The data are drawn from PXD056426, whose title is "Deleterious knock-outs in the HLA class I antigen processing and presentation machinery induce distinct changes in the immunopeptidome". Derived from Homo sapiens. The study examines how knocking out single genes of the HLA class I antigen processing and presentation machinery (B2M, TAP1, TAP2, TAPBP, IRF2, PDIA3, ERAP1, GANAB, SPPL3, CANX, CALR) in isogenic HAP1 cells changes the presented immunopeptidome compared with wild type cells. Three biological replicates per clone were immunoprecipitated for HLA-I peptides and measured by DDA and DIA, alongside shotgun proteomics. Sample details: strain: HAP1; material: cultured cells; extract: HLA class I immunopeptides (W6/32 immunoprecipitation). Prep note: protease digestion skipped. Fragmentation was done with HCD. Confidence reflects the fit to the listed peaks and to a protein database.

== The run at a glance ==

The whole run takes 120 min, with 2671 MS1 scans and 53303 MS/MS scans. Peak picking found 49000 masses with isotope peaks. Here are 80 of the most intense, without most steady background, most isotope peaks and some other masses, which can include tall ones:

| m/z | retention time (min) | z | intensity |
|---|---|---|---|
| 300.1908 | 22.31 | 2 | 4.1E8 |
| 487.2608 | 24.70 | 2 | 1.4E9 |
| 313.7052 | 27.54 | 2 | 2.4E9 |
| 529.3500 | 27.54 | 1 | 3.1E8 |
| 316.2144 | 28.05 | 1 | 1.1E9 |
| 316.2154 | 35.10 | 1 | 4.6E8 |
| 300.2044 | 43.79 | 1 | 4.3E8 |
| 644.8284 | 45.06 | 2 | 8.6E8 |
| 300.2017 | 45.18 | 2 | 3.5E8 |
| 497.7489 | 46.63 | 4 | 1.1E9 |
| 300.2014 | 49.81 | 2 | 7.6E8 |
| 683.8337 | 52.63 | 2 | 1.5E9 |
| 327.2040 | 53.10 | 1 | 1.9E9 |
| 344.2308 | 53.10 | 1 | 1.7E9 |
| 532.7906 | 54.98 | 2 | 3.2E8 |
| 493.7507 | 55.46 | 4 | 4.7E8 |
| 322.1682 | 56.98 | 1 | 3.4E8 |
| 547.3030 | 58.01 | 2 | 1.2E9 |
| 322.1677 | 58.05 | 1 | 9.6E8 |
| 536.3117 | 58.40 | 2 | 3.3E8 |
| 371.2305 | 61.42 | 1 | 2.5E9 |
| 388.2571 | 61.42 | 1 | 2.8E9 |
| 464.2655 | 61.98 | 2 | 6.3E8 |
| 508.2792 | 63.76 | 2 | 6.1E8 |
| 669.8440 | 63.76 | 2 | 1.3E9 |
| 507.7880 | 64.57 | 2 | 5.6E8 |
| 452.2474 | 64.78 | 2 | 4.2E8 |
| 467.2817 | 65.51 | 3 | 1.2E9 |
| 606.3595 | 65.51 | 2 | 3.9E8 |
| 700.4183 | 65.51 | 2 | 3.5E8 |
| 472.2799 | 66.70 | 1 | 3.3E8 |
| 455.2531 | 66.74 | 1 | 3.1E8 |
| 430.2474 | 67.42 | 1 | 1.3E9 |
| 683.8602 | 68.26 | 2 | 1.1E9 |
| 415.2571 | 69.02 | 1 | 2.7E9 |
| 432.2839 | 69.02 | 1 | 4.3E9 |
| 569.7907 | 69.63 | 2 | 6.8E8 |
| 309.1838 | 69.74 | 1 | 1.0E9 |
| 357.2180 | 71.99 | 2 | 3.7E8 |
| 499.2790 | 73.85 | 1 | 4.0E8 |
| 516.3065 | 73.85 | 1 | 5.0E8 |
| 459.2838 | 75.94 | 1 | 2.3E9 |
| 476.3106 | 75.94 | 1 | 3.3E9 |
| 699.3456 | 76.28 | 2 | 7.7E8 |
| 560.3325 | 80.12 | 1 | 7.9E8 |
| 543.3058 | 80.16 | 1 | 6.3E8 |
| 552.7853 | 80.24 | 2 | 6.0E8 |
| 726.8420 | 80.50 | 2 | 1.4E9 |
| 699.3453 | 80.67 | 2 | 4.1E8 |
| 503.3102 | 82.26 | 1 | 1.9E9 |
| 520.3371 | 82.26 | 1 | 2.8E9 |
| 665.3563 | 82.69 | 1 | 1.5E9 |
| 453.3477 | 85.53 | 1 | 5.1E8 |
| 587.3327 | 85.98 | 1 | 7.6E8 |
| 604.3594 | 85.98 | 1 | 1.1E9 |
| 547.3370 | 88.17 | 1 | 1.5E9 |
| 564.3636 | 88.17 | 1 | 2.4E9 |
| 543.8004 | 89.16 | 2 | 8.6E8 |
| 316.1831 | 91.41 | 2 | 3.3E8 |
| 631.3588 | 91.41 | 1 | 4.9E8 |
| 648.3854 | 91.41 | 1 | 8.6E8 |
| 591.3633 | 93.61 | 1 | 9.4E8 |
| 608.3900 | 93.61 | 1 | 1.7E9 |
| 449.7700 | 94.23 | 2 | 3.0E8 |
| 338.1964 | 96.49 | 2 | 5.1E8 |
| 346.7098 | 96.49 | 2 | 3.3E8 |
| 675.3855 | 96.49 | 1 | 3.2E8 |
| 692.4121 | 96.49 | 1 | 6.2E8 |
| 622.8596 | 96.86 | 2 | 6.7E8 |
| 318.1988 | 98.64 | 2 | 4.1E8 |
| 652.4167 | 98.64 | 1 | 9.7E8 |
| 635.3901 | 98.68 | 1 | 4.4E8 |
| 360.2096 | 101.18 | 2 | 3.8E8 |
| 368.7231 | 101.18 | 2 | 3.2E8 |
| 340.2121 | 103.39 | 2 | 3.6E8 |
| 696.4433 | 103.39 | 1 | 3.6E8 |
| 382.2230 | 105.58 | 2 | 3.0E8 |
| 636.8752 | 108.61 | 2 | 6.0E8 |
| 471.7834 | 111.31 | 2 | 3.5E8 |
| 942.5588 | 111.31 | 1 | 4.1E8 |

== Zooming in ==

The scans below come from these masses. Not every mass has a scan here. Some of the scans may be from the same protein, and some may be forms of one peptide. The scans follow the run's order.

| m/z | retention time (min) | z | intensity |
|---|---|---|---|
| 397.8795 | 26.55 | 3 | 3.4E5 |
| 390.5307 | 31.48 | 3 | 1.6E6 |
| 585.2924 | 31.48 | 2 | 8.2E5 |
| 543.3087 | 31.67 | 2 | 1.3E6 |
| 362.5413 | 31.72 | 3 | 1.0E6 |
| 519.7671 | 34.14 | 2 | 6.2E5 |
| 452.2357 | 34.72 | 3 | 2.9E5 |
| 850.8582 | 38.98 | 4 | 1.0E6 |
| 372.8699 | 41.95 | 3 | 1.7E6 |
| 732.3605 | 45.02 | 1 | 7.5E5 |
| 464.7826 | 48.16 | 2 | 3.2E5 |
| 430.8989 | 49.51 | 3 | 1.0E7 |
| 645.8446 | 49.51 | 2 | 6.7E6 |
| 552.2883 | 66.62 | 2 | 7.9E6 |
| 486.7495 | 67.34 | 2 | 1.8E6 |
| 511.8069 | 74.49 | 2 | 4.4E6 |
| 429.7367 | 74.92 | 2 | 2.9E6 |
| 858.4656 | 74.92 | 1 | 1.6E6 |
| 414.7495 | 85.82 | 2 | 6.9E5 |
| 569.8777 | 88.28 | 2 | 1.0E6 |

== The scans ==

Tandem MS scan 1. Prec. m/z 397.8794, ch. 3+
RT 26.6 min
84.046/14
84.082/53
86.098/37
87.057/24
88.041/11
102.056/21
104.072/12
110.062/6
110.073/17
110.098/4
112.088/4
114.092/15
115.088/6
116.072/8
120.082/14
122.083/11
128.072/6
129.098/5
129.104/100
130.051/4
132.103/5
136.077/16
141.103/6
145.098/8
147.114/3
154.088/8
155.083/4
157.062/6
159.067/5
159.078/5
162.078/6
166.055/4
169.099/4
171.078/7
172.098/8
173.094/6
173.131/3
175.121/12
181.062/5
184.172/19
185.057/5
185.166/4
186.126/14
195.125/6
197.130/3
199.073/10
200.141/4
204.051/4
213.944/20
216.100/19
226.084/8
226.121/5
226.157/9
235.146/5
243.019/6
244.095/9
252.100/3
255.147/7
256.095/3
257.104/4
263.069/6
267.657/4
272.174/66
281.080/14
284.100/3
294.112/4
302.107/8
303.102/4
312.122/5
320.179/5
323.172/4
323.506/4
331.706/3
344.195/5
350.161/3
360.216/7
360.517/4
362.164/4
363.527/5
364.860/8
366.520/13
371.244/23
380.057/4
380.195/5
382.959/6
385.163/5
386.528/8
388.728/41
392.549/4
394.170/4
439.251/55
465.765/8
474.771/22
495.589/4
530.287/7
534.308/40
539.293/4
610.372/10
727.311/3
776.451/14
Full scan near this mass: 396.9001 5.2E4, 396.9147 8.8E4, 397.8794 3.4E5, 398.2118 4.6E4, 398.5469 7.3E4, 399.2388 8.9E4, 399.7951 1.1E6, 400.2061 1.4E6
Ranking:
1. NEATGGKYVPR [confident, 99%]
From: Tubulin beta-4B chain (TUBB4B, P68371) (or a close relative)
Fragment ions:
- 84.046: imm(E-H2O)
- 84.082: imm(K-NH3)
- 87.057: a1
- 102.056: imm(E)
- 112.088: imm(R-NH3)
- 136.077: imm(Y)
- 175.121: y1
- 186.126: y3++
- 216.100: a2
- 226.084: b2-H2O
- 244.095: b2
- 255.147: y2-NH3
- 267.657: y4++
- 272.174: y2
- 331.706: y5++
- 344.195: int TGGK
- 360.216: y6++
- 371.244: y3
- 388.728: y7++
- 439.251: y8++
- 465.765: y9-H2O++
- 474.771: y9++
- 530.287: y10-H2O++
- 534.308: y4
- 539.293: y10++
- 776.451: y7

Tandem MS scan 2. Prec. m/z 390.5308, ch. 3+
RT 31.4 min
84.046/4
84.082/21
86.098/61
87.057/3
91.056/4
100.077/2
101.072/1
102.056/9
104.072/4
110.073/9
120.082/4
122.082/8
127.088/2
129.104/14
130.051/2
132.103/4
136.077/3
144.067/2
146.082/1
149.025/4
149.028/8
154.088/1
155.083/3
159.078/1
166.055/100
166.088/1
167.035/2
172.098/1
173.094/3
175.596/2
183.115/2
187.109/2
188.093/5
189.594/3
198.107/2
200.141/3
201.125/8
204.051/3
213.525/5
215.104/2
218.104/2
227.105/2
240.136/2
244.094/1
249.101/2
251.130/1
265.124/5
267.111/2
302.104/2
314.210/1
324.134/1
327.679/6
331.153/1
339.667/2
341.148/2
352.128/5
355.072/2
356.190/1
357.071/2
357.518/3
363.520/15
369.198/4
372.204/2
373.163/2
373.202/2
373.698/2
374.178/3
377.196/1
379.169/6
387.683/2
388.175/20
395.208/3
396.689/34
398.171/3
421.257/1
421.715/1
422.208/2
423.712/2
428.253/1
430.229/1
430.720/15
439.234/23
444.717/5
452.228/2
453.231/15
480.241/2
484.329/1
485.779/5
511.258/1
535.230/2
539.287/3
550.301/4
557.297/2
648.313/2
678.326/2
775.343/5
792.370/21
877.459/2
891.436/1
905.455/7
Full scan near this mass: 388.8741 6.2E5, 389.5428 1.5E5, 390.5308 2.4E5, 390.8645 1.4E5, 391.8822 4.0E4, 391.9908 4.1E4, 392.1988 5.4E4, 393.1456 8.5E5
Ranking:
1. KEHGPENIVM[Oxidation] [confident, 99%]
From: Ras-related protein Rab-31 (RAB31, Q13636)
Fragment ions:
- 84.046: imm(E-H2O)
- 84.082: imm(K-NH3)
- 86.098: imm(L/I)
- 87.057: imm(N)
- 102.056: imm(E)
- 110.073: imm(H)
- 127.088: int GP-CO
- 155.083: int GP
- 166.055: y1
- 189.594: b3-NH3++
- 198.107: b3++
- 201.125: y2-CH4SO
- 218.104: b4-NH3++
- 227.105: int PE
- 240.136: b2-H2O
- 244.094: int EN
- 249.101: int EH-H2O
- 265.124: y2
- 267.111: int EH
- 314.210: y3-CH4SO
- 324.134: int EHG
- 331.153: b6-NH3++
- 339.667: b6++
- 341.148: int PEN
- 369.198: precursor-CH4SO+++
- 377.196: b3-H2O
- 387.683: b7-H2O++
- 388.175: b7-NH3++
- 395.208: b3
- 396.689: b7++
- 398.171: int GPEN
- 428.253: y4-CH4SO
- 444.717: b8-NH3++
- 452.228: b4
- 453.231: b8++
- 557.297: y5-CH4SO
- 678.326: b6
- 792.370: b7
- 877.459: a8
- 905.455: b8

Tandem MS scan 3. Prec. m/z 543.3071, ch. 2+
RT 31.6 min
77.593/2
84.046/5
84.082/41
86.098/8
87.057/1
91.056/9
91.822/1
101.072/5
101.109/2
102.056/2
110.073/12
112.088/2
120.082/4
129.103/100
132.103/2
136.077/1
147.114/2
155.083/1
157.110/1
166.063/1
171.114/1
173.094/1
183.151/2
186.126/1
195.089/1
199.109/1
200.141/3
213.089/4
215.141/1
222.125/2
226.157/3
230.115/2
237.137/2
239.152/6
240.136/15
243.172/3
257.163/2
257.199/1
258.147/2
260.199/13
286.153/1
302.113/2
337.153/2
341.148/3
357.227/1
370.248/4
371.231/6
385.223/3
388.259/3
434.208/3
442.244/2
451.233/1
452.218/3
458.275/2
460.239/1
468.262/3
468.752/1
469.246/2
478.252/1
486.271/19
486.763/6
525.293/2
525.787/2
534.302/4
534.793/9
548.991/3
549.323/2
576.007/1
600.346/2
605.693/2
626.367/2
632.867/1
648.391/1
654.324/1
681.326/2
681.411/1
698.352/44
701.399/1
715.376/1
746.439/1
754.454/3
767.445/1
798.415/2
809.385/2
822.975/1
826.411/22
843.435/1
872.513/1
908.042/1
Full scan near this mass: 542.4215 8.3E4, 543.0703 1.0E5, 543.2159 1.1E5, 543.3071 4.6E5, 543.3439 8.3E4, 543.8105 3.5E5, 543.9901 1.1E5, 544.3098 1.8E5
Ranking:
1. REVTPDQKL [confident, 99%]
From: PRELI domain-containing protein 1, mitochondrial (PRELID1, Q9Y255)
Fragment ions:
- 84.046: imm(E-H2O)
- 84.082: imm(K-NH3)
- 86.098: imm(L/I)
- 101.072: imm(Q)
- 101.109: imm(K)
- 102.056: imm(E)
- 112.088: imm(R-NH3)
- 132.103: y1
- 243.172: y2-NH3
- 260.199: y2
- 286.153: b2
- 341.148: int PDQ
- 357.227: a3
- 370.248: y3-H2O
- 371.231: y3-NH3
- 385.223: b3
- 388.259: y3
- 458.275: a4
- 468.262: b4-H2O
- 468.752: b8-H2O++
- 469.246: b4-NH3
- 486.271: b4
- 534.302: precursor-H2O++
- 534.793: precursor-NH3++
- 600.346: y5
- 681.326: b6-NH3
- 698.352: b6
- 798.415: a7
- 809.385: b7-NH3
- 826.411: b7

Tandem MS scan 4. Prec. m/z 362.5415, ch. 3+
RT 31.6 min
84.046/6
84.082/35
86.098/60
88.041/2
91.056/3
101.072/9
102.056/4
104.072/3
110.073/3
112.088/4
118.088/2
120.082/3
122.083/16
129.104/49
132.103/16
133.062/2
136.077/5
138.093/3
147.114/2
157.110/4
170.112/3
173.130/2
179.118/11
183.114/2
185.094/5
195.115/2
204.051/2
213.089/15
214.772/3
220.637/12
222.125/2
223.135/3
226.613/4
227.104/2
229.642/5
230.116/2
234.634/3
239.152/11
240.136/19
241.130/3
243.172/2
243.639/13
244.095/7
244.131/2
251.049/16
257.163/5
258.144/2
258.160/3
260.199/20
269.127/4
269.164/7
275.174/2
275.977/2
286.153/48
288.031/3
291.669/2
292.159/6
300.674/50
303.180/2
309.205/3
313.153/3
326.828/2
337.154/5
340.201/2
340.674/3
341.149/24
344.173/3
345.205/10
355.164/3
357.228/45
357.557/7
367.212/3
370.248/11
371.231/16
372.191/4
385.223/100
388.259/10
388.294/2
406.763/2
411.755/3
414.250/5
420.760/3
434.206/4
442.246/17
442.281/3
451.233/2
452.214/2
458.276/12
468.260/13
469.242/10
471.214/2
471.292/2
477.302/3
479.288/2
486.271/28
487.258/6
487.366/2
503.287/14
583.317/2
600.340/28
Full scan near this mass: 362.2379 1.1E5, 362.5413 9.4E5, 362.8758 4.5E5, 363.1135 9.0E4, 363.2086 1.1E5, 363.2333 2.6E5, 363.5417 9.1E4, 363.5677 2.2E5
The same neutral mass as scan 3, at another charge and at about the same time. The peaks in common include scan 3's b2, b3, b4, y1, y2, y3 and y5.
Ranking:
1. REVTPDQKL [confident, 99%]
From: PRELI domain-containing protein 1, mitochondrial (PRELID1, Q9Y255)
Fragment ions:
- 84.046: imm(E-H2O)
- 84.082: imm(K-NH3)
- 86.098: imm(L/I)
- 88.041: imm(D)
- 101.072: imm(Q)
- 102.056: imm(E)
- 112.088: imm(R-NH3)
- 132.103: y1
- 185.094: int PD-CO
- 213.089: int PD
- 234.634: b4-H2O++
- 243.172: y2-NH3
- 243.639: b4++
- 244.095: int DQ
- 257.163: int QK
- 258.160: a2
- 260.199: y2
- 269.127: b2-NH3
- 286.153: b2
- 291.669: y5-H2O++
- 300.674: y5++
- 340.674: b6-H2O++
- 341.149: int PDQ
- 357.228: a3
- 367.212: b3-H2O
- 370.248: y3-H2O
- 371.231: y3-NH3
- 372.191: int DQK
- 385.223: b3
- 388.259: y3
- 458.276: a4
- 468.260: b4-H2O
- 469.242: b4-NH3
- 486.271: b4
- 503.287: y4
- 600.340: y5

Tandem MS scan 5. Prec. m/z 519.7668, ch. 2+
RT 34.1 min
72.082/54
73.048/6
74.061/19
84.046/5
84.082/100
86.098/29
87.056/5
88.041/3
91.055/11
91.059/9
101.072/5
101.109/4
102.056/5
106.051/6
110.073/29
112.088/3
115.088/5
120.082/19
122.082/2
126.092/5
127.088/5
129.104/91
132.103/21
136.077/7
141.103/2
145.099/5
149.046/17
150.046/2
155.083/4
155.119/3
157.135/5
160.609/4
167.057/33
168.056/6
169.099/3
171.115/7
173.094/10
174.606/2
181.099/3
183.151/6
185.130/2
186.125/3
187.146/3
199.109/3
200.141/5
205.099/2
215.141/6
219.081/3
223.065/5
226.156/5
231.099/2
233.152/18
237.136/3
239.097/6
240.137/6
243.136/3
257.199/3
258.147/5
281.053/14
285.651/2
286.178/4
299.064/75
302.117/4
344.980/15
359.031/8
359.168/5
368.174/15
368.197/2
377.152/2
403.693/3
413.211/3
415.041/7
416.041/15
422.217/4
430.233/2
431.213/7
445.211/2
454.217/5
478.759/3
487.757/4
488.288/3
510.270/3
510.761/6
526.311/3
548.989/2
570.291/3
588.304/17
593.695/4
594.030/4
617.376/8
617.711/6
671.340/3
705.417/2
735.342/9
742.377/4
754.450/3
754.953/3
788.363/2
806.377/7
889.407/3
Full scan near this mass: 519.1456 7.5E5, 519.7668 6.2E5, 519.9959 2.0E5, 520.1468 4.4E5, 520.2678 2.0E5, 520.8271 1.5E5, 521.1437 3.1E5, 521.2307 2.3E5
Ranking:
1. KETASAM[Oxidation]ATL [confident, 99%]
From: Lysine-specific demethylase 5B (KDM5B, Q9UGL1)
Fragment ions:
- 74.061: imm(T)
- 84.046: imm(E-H2O)
- 84.082: imm(K-NH3)
- 86.098: imm(L/I)
- 101.109: a1
- 102.056: imm(E)
- 132.103: y1
- 215.141: y2-H2O
- 233.152: y2
- 240.137: b2-H2O
- 258.147: b2
- 285.651: b6-H2O++
- 286.178: y3-H2O
- 359.168: b7-H2O++
- 368.174: b7++
- 403.693: b8++
- 430.233: b4
- 445.211: b9-H2O++
- 454.217: b9++
- 510.761: precursor-H2O++
- 570.291: b6-H2O
- 588.304: b6
- 671.340: b7-CH4SO
- 735.342: b7
- 742.377: b8-CH4SO
- 788.363: b8-H2O
- 806.377: b8

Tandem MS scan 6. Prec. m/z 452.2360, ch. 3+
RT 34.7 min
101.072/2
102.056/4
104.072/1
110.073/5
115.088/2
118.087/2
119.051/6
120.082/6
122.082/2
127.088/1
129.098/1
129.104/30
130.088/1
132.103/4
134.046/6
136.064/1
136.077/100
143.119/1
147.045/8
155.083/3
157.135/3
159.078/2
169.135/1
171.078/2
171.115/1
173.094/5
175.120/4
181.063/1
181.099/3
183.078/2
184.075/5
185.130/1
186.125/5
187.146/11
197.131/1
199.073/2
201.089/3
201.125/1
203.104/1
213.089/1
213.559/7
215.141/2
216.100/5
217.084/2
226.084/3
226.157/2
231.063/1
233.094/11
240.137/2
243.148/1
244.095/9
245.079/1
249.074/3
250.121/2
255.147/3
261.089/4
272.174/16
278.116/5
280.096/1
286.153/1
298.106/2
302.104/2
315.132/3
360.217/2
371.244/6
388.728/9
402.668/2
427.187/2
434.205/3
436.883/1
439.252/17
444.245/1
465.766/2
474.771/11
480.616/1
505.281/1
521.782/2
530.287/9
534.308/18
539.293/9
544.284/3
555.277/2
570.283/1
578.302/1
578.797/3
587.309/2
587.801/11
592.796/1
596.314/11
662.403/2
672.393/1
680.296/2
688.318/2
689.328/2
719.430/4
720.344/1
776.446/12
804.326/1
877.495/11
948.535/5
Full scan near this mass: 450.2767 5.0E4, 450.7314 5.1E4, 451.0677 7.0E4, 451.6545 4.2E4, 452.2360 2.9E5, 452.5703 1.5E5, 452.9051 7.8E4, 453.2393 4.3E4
Against scan 1, the neutral mass is about 163.07 Da heavier. Shared peaks include scan 1's y3++, y4, y6++, y7, y7++, y8++, y9++ and y10++.
Ranking:
1. YNEATGGKYVPR [confident, 99%]
From: Tubulin beta-4B chain (TUBB4B, P68371) (or a close relative)
Fragment ions:
- 102.056: imm(E)
- 136.077: imm(Y)
- 155.083: int AT-H2O
- 159.078: int TG
- 169.135: int VP-CO
- 173.094: int AT
- 175.120: y1
- 183.078: int EA-H2O
- 186.125: y3++
- 197.131: int VP
- 201.089: int EA
- 216.100: int TGG
- 226.084: int NE-H2O
- 243.148: int GGK
- 244.095: int NE
- 250.121: a2
- 255.147: y2-NH3
- 261.089: b2-NH3
- 272.174: y2
- 278.116: b2
- 315.132: int NEA
- 360.217: y6++
- 371.244: y3
- 388.728: y7++
- 439.252: y8++
- 465.766: y9-H2O++
- 474.771: y9++
- 530.287: y10-H2O++
- 534.308: y4
- 539.293: y10++
- 587.309: y11-H2O++
- 587.801: y11-NH3++
- 596.314: y11++
- 662.403: y5
- 719.430: y6
- 776.446: y7
- 877.495: y8
- 948.535: y9

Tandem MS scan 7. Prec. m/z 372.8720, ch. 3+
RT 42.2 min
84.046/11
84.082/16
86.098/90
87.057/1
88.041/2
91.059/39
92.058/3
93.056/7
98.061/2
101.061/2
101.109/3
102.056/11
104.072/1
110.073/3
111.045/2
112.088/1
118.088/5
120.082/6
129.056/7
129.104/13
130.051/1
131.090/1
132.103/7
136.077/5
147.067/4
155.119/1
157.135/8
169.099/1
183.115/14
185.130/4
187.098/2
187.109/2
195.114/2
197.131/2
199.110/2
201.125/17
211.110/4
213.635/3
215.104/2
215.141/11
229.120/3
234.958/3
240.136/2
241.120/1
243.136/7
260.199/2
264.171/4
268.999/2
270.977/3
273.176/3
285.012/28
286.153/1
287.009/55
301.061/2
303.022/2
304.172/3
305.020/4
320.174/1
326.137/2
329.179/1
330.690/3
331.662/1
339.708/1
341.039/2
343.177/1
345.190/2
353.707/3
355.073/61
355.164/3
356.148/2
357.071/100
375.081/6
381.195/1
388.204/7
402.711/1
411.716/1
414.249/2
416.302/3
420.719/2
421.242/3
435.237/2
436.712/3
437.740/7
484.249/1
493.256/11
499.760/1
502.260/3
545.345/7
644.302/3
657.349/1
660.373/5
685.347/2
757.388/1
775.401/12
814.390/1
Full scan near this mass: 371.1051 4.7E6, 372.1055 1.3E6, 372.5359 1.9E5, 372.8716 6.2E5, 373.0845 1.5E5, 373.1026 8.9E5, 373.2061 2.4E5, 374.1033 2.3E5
Ranking:
1. IEVDDERKL [confident, 99%]
From: Small ribosomal subunit protein eS6 (RPS6, P62753)
Fragment ions:
- 84.046: imm(E-H2O)
- 84.082: imm(K-NH3)
- 86.098: imm(L/I)
- 88.041: imm(D)
- 101.109: imm(K)
- 102.056: imm(E)
- 112.088: imm(R-NH3)
- 132.103: y1
- 215.141: a2
- 243.136: b2
- 260.199: y2
- 264.171: y4-H2O++
- 273.176: y4++
- 330.690: y5++
- 388.204: y6++
- 414.249: int ERK
- 416.302: y3
- 437.740: y7++
- 484.249: b8-H2O++
- 493.256: b8++
- 502.260: y8++
- 545.345: y4
- 660.373: y5
- 757.388: y6-H2O
- 775.401: y6

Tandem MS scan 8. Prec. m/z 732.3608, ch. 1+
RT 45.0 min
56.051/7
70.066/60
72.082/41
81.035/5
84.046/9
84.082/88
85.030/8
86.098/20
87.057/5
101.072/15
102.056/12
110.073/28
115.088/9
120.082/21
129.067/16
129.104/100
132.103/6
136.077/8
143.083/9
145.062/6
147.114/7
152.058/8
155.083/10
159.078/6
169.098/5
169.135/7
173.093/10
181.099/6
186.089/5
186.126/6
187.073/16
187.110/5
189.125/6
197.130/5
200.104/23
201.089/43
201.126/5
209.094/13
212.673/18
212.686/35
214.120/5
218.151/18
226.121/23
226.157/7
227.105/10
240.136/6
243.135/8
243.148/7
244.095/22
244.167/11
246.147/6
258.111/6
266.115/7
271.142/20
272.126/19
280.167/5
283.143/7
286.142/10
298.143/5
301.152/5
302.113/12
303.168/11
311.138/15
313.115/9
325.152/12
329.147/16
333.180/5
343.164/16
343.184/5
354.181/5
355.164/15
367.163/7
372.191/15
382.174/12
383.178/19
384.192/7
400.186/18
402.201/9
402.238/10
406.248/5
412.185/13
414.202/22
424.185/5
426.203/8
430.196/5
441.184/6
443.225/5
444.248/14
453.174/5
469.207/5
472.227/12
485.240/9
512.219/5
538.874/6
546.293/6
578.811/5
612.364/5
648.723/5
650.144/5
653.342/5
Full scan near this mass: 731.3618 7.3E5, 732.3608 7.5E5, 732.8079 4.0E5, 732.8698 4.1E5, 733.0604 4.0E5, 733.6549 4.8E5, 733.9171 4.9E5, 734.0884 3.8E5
Ranking:
1. GEGSVGGGL [fairly confident, 90%]
2. ADGVGDAK [doubtful, 5%]
More than one peptide fits the precursor and some of the fragments.
From: Membrane protein FAM174A (FAM174A, Q8TBP5)
Fragment ions (top candidate):
- 72.082: imm(V)
- 84.046: imm(E-H2O)
- 86.098: imm(L/I)
- 102.056: imm(E)
- 132.103: y1
- 159.078: a2
- 187.073: b2
- 189.125: y2
- 244.095: b3
- 246.147: y3
- 303.168: y4
- 313.115: b4-H2O
- 402.201: a5
- 402.238: y5
- 412.185: b5-H2O
- 430.196: b5
- 469.207: b6-H2O
- 546.293: y7

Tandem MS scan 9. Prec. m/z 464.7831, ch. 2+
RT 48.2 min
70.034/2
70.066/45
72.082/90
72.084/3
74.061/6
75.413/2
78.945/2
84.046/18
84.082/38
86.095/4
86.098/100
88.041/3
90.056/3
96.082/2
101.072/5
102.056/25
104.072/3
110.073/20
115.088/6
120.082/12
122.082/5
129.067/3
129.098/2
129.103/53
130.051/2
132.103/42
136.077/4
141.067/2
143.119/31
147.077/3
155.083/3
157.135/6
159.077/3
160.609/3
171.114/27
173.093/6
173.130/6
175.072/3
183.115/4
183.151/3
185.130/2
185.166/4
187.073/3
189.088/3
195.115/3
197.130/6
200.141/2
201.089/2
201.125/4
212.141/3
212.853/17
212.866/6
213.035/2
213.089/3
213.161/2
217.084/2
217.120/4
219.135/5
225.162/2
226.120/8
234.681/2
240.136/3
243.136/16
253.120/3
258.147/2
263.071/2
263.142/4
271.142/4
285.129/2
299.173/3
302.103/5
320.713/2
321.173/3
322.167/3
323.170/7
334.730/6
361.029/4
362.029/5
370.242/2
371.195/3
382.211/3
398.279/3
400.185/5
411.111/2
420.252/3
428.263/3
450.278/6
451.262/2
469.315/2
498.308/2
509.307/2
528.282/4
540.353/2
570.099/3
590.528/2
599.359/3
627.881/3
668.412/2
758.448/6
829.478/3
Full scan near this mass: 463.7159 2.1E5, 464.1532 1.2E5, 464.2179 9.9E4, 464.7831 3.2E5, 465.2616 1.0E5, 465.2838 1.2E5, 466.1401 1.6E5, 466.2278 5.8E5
Ranking:
1. VAVKAAQEL [confident, 99%]
From: Cystathionine beta-synthase (CBS, P35520)
Fragment ions:
- 72.082: imm(V)
- 84.046: imm(E-H2O)
- 84.082: imm(K-NH3)
- 86.098: imm(L/I)
- 101.072: imm(Q)
- 102.056: imm(E)
- 132.103: y1
- 143.119: a2
- 171.114: b2
- 243.136: y2-H2O
- 271.142: int AAQ
- 370.242: int AVKA
- 371.195: y3-H2O
- 398.279: b4
- 400.185: int AAQE
- 469.315: b5
- 540.353: b6
- 668.412: b7
- 758.448: y7
- 829.478: y8

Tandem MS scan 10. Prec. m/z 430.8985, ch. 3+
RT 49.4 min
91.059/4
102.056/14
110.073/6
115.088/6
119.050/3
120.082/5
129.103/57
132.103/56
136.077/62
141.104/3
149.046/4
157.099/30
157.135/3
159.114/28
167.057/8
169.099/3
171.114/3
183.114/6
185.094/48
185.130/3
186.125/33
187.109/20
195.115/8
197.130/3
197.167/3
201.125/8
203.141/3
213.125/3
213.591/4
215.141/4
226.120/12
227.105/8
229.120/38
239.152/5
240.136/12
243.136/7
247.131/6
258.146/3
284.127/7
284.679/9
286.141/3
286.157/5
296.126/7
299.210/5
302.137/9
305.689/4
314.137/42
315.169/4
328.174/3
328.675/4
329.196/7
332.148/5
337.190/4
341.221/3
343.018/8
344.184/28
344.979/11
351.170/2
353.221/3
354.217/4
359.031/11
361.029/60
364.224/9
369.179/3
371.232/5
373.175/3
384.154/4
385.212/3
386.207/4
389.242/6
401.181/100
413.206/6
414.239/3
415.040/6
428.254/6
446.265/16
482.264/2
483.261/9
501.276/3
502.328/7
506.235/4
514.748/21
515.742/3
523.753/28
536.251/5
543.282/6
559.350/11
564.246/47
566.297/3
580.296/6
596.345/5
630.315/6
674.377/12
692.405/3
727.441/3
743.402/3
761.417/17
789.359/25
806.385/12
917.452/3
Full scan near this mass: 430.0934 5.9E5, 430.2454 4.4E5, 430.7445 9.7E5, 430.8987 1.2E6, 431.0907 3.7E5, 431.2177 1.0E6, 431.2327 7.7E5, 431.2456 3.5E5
Ranking:
1. REDYPQKEIL [confident, 99%]
From: Beta-citrylglutamate synthase B (RIMKLB, Q9ULI2)
Fragment ions:
- 102.056: imm(E)
- 132.103: y1
- 136.077: imm(Y)
- 286.157: b2
- 353.221: int KEI-H2O
- 354.217: int PQK
- 364.224: y6++
- 371.232: int KEI
- 384.154: b3-NH3
- 386.207: int QKE
- 401.181: b3
- 483.261: int PQKE
- 502.328: y4
- 514.748: b8-H2O++
- 523.753: b8++
- 536.251: a4
- 564.246: b4
- 580.296: b9++
- 596.345: int PQKEI
- 727.441: y6
- 789.359: b6
- 917.452: b7

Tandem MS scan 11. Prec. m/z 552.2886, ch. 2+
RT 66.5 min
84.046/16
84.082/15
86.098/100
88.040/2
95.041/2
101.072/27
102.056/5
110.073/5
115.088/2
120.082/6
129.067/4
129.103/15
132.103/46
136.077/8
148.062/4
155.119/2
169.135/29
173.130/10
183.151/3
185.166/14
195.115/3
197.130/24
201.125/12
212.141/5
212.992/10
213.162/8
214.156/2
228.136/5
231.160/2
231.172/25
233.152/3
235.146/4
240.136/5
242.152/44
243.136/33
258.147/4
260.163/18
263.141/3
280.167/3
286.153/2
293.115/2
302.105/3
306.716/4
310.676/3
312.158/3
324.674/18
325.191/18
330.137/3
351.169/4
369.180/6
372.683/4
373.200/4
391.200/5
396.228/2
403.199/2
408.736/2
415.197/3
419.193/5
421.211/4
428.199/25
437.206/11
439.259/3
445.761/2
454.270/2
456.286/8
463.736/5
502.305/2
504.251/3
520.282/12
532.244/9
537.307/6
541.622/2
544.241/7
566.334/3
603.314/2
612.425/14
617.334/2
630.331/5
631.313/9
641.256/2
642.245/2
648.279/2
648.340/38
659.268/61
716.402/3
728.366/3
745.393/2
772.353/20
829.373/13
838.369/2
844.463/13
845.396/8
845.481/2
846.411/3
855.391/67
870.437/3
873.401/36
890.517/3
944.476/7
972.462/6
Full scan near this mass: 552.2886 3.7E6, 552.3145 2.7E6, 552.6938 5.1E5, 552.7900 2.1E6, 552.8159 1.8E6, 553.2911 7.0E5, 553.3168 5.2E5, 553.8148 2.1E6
Ranking:
1. REEEDITVL [confident, 99%]
From: Proline/serine-rich coiled-coil protein 1 (PSRC1, Q6PGN9)
Fragment ions:
- 84.046: imm(E-H2O)
- 86.098: imm(L/I)
- 88.040: imm(D)
- 102.056: imm(E)
- 132.103: y1
- 213.162: y2-H2O
- 231.172: y2
- 286.153: b2
- 330.137: b5++
- 415.197: b3
- 428.199: b7-H2O++
- 437.206: b7++
- 544.241: b4
- 641.256: b5-H2O
- 642.245: b5-NH3
- 659.268: b5
- 772.353: b6
- 845.396: a7
- 846.411: a7 13C
- 855.391: b7-H2O
- 873.401: b7
Probable co-eluting peptide: KEYVQPVQL, 2+, precursor 552.31. Ions: b2 258.147, y2 260.163, b3 421.211, y4 456.286, b4 520.282, b5 648.340, b6 745.393, b7 844.463

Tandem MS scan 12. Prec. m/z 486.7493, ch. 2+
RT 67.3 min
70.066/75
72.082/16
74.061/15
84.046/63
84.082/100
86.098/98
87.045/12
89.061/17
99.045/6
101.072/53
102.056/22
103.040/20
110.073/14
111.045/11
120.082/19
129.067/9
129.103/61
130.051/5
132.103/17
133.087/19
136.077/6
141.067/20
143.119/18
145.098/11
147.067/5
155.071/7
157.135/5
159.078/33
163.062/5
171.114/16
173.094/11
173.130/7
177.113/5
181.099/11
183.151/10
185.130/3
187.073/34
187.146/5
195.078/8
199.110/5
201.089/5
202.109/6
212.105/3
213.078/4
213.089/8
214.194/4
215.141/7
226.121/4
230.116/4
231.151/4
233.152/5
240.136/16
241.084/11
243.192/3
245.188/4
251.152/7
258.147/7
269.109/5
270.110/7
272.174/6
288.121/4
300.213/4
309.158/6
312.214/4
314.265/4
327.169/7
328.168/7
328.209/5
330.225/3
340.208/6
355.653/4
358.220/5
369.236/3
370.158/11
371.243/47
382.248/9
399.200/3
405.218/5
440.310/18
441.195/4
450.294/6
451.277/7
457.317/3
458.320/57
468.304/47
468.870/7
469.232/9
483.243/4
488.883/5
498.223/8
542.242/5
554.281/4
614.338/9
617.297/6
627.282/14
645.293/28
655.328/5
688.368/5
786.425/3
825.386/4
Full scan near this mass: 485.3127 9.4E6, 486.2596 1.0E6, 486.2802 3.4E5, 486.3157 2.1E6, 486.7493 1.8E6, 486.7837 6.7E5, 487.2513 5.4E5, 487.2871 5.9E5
Ranking:
1. GETATMHIL [confident, 99%]
From: Integrator complex subunit 1 (INTS1, Q8N201)
Fragment ions:
- 74.061: imm(T)
- 84.046: imm(E-H2O)
- 86.098: imm(L/I)
- 102.056: imm(E)
- 110.073: imm(H)
- 132.103: y1
- 159.078: a2
- 187.073: b2
- 245.188: y2
- 270.110: b3-H2O
- 288.121: b3
- 355.653: b7-H2O++
- 382.248: y3
- 614.338: y5
- 786.425: y7

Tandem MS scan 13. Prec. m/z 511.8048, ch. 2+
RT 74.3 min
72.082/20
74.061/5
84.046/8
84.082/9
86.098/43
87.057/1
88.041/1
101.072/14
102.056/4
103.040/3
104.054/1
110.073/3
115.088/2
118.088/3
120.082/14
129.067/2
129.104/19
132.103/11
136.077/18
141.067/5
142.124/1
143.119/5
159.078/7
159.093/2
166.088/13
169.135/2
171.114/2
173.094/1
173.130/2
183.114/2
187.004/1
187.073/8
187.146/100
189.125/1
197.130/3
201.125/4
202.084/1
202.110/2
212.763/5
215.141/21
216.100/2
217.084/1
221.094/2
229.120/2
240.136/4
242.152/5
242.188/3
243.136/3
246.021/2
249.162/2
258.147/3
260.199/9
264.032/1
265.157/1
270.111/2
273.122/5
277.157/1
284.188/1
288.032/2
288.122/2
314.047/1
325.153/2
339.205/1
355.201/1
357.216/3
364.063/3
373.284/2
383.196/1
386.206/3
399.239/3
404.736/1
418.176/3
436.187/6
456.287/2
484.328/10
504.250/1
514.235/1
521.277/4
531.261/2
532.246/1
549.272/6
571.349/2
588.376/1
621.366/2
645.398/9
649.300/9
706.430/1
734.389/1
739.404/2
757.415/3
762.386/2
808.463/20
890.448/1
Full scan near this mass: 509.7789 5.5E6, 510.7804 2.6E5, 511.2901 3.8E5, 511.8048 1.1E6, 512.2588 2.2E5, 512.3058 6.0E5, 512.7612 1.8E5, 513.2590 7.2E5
Ranking:
1. TLYGSQIKL [confident, 99%]
From: Exportin-6 (XPO6, Q96QU8)
Fragment ions:
- 74.061: a1
- 84.046: imm(Q-NH3)
- 84.082: imm(K-NH3)
- 86.098: imm(L/I)
- 101.072: imm(Q)
- 132.103: y1
- 136.077: imm(Y)
- 187.146: a2
- 197.130: b2-H2O
- 215.141: b2
- 216.100: int SQ
- 221.094: int YG
- 242.152: int QI
- 242.188: y2-H2O
- 249.162: int LY-CO
- 260.199: y2
- 273.122: int GSQ
- 277.157: int LY
- 373.284: y3
- 386.206: int GSQI
- 404.736: y7++
- 436.187: int YGSQ
- 504.250: b5-H2O
- 571.349: y5-NH3
- 588.376: y5
- 645.398: y6
- 808.463: y7

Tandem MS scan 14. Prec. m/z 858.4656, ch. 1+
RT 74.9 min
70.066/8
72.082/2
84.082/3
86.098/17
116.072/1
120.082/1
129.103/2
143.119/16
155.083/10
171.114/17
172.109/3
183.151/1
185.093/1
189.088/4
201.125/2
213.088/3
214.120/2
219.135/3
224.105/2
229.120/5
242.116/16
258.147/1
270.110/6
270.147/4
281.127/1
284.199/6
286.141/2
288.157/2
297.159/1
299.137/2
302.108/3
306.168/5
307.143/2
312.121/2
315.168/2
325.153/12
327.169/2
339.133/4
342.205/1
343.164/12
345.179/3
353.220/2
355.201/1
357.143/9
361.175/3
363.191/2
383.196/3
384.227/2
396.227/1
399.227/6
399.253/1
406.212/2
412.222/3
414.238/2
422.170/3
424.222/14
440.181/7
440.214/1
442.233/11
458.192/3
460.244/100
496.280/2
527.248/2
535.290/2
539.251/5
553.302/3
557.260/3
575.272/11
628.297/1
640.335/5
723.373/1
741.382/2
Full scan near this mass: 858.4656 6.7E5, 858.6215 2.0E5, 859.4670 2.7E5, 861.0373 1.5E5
Ranking:
1. GIIDPGSTV [confident, 99%]
From: Vesicle-associated membrane protein-associated protein A (VAPA, Q9P0L0)
Fragment ions:
- 70.066: imm(P)
- 72.082: imm(V)
- 86.098: imm(L/I)
- 143.119: a2
- 155.083: int PG
- 171.114: b2
- 185.093: int DP-CO
- 189.088: int ST
- 201.125: y2-H2O
- 213.088: int DP
- 219.135: y2
- 224.105: int PGS-H2O
- 229.120: int ID
- 242.116: int PGS
- 270.110: int DPG
- 284.199: b3
- 288.157: y3-H2O
- 306.168: y3
- 342.205: int IID
- 343.164: int PGST
- 345.179: y4-H2O
- 357.143: int DPGS
- 363.191: y4
- 383.196: int IDPG
- 399.227: b4
- 442.233: y5-H2O
- 460.244: y5
- 496.280: b5
- 535.290: b6-H2O
- 553.302: b6
- 557.260: y6-H2O
- 575.272: y6
- 640.335: b7
- 723.373: b8-H2O
- 741.382: b8

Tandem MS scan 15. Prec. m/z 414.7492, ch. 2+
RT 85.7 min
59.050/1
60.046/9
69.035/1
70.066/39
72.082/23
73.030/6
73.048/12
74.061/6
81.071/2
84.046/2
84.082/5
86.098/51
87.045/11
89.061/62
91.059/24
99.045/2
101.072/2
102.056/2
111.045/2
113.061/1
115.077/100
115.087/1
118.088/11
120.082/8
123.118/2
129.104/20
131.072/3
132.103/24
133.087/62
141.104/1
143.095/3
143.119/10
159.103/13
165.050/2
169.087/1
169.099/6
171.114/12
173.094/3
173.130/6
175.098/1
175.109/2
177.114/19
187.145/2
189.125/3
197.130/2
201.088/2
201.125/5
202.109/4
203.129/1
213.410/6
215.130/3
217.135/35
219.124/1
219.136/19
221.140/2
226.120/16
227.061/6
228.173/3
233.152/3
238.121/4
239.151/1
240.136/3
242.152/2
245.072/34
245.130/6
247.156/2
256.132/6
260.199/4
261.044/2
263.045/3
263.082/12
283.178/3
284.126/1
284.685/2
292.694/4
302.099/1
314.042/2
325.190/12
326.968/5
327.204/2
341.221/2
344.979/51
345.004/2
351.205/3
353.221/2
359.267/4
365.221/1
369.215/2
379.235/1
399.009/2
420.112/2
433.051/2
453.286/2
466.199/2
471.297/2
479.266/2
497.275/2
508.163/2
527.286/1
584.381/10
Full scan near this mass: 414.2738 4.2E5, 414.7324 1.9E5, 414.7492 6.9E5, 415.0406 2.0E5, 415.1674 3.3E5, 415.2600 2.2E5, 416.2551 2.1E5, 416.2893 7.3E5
Ranking: unassigned

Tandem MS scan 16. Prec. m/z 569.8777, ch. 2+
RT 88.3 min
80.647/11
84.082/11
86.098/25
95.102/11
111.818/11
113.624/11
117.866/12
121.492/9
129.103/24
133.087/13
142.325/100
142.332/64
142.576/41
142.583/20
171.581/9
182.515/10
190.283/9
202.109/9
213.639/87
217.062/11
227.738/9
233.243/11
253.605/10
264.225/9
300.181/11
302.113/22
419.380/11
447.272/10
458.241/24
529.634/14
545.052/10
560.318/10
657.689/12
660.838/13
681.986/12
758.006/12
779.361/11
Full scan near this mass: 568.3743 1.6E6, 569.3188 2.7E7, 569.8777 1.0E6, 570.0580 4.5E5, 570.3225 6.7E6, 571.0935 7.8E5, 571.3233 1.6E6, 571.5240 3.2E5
Ranking: unassigned

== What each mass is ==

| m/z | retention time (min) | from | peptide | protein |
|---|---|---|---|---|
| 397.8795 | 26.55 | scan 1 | NEATGGKYVPR | TUBB4B (or a close relative) |
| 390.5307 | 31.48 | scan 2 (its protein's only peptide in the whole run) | KEHGPENIVM[Oxidation] | RAB31 (rests on one peptide) |
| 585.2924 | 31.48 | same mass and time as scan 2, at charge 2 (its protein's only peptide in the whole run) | KEHGPENIVM[Oxidation] | RAB31 (rests on one peptide) |
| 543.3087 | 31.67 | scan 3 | REVTPDQKL | PRELID1 |
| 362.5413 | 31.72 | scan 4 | REVTPDQKL | PRELID1 |
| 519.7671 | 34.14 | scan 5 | KETASAM[Oxidation]ATL | KDM5B |
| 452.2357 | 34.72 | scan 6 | YNEATGGKYVPR | TUBB4B (or a close relative) |
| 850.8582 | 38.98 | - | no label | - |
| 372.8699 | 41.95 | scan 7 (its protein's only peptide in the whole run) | IEVDDERKL | RPS6 (rests on one peptide) |
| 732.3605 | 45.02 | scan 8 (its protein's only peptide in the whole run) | GEGSVGGGL | FAM174A (rests on one peptide) |
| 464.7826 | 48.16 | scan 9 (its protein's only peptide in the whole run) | VAVKAAQEL | CBS (rests on one peptide) |
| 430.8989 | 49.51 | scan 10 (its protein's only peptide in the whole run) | REDYPQKEIL | RIMKLB (rests on one peptide) |
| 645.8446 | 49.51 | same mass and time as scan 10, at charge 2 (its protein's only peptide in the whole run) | REDYPQKEIL | RIMKLB (rests on one peptide) |
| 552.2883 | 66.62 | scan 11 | REEEDITVL | PSRC1 |
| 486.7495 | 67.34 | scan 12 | GETATMHIL | INTS1 |
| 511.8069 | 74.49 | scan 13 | TLYGSQIKL | XPO6 |
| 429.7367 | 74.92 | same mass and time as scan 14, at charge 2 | GIIDPGSTV | VAPA |
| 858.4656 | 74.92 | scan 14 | GIIDPGSTV | VAPA |
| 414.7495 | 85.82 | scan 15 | no label | - |
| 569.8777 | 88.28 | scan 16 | no label | - |

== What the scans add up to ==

- Scans 1 and 6: 2 peptides of Tubulin beta-4B chain (TUBB4B, P68371). These scans cover residues 51-62 of its 445 residues. Each could also come from a close relative.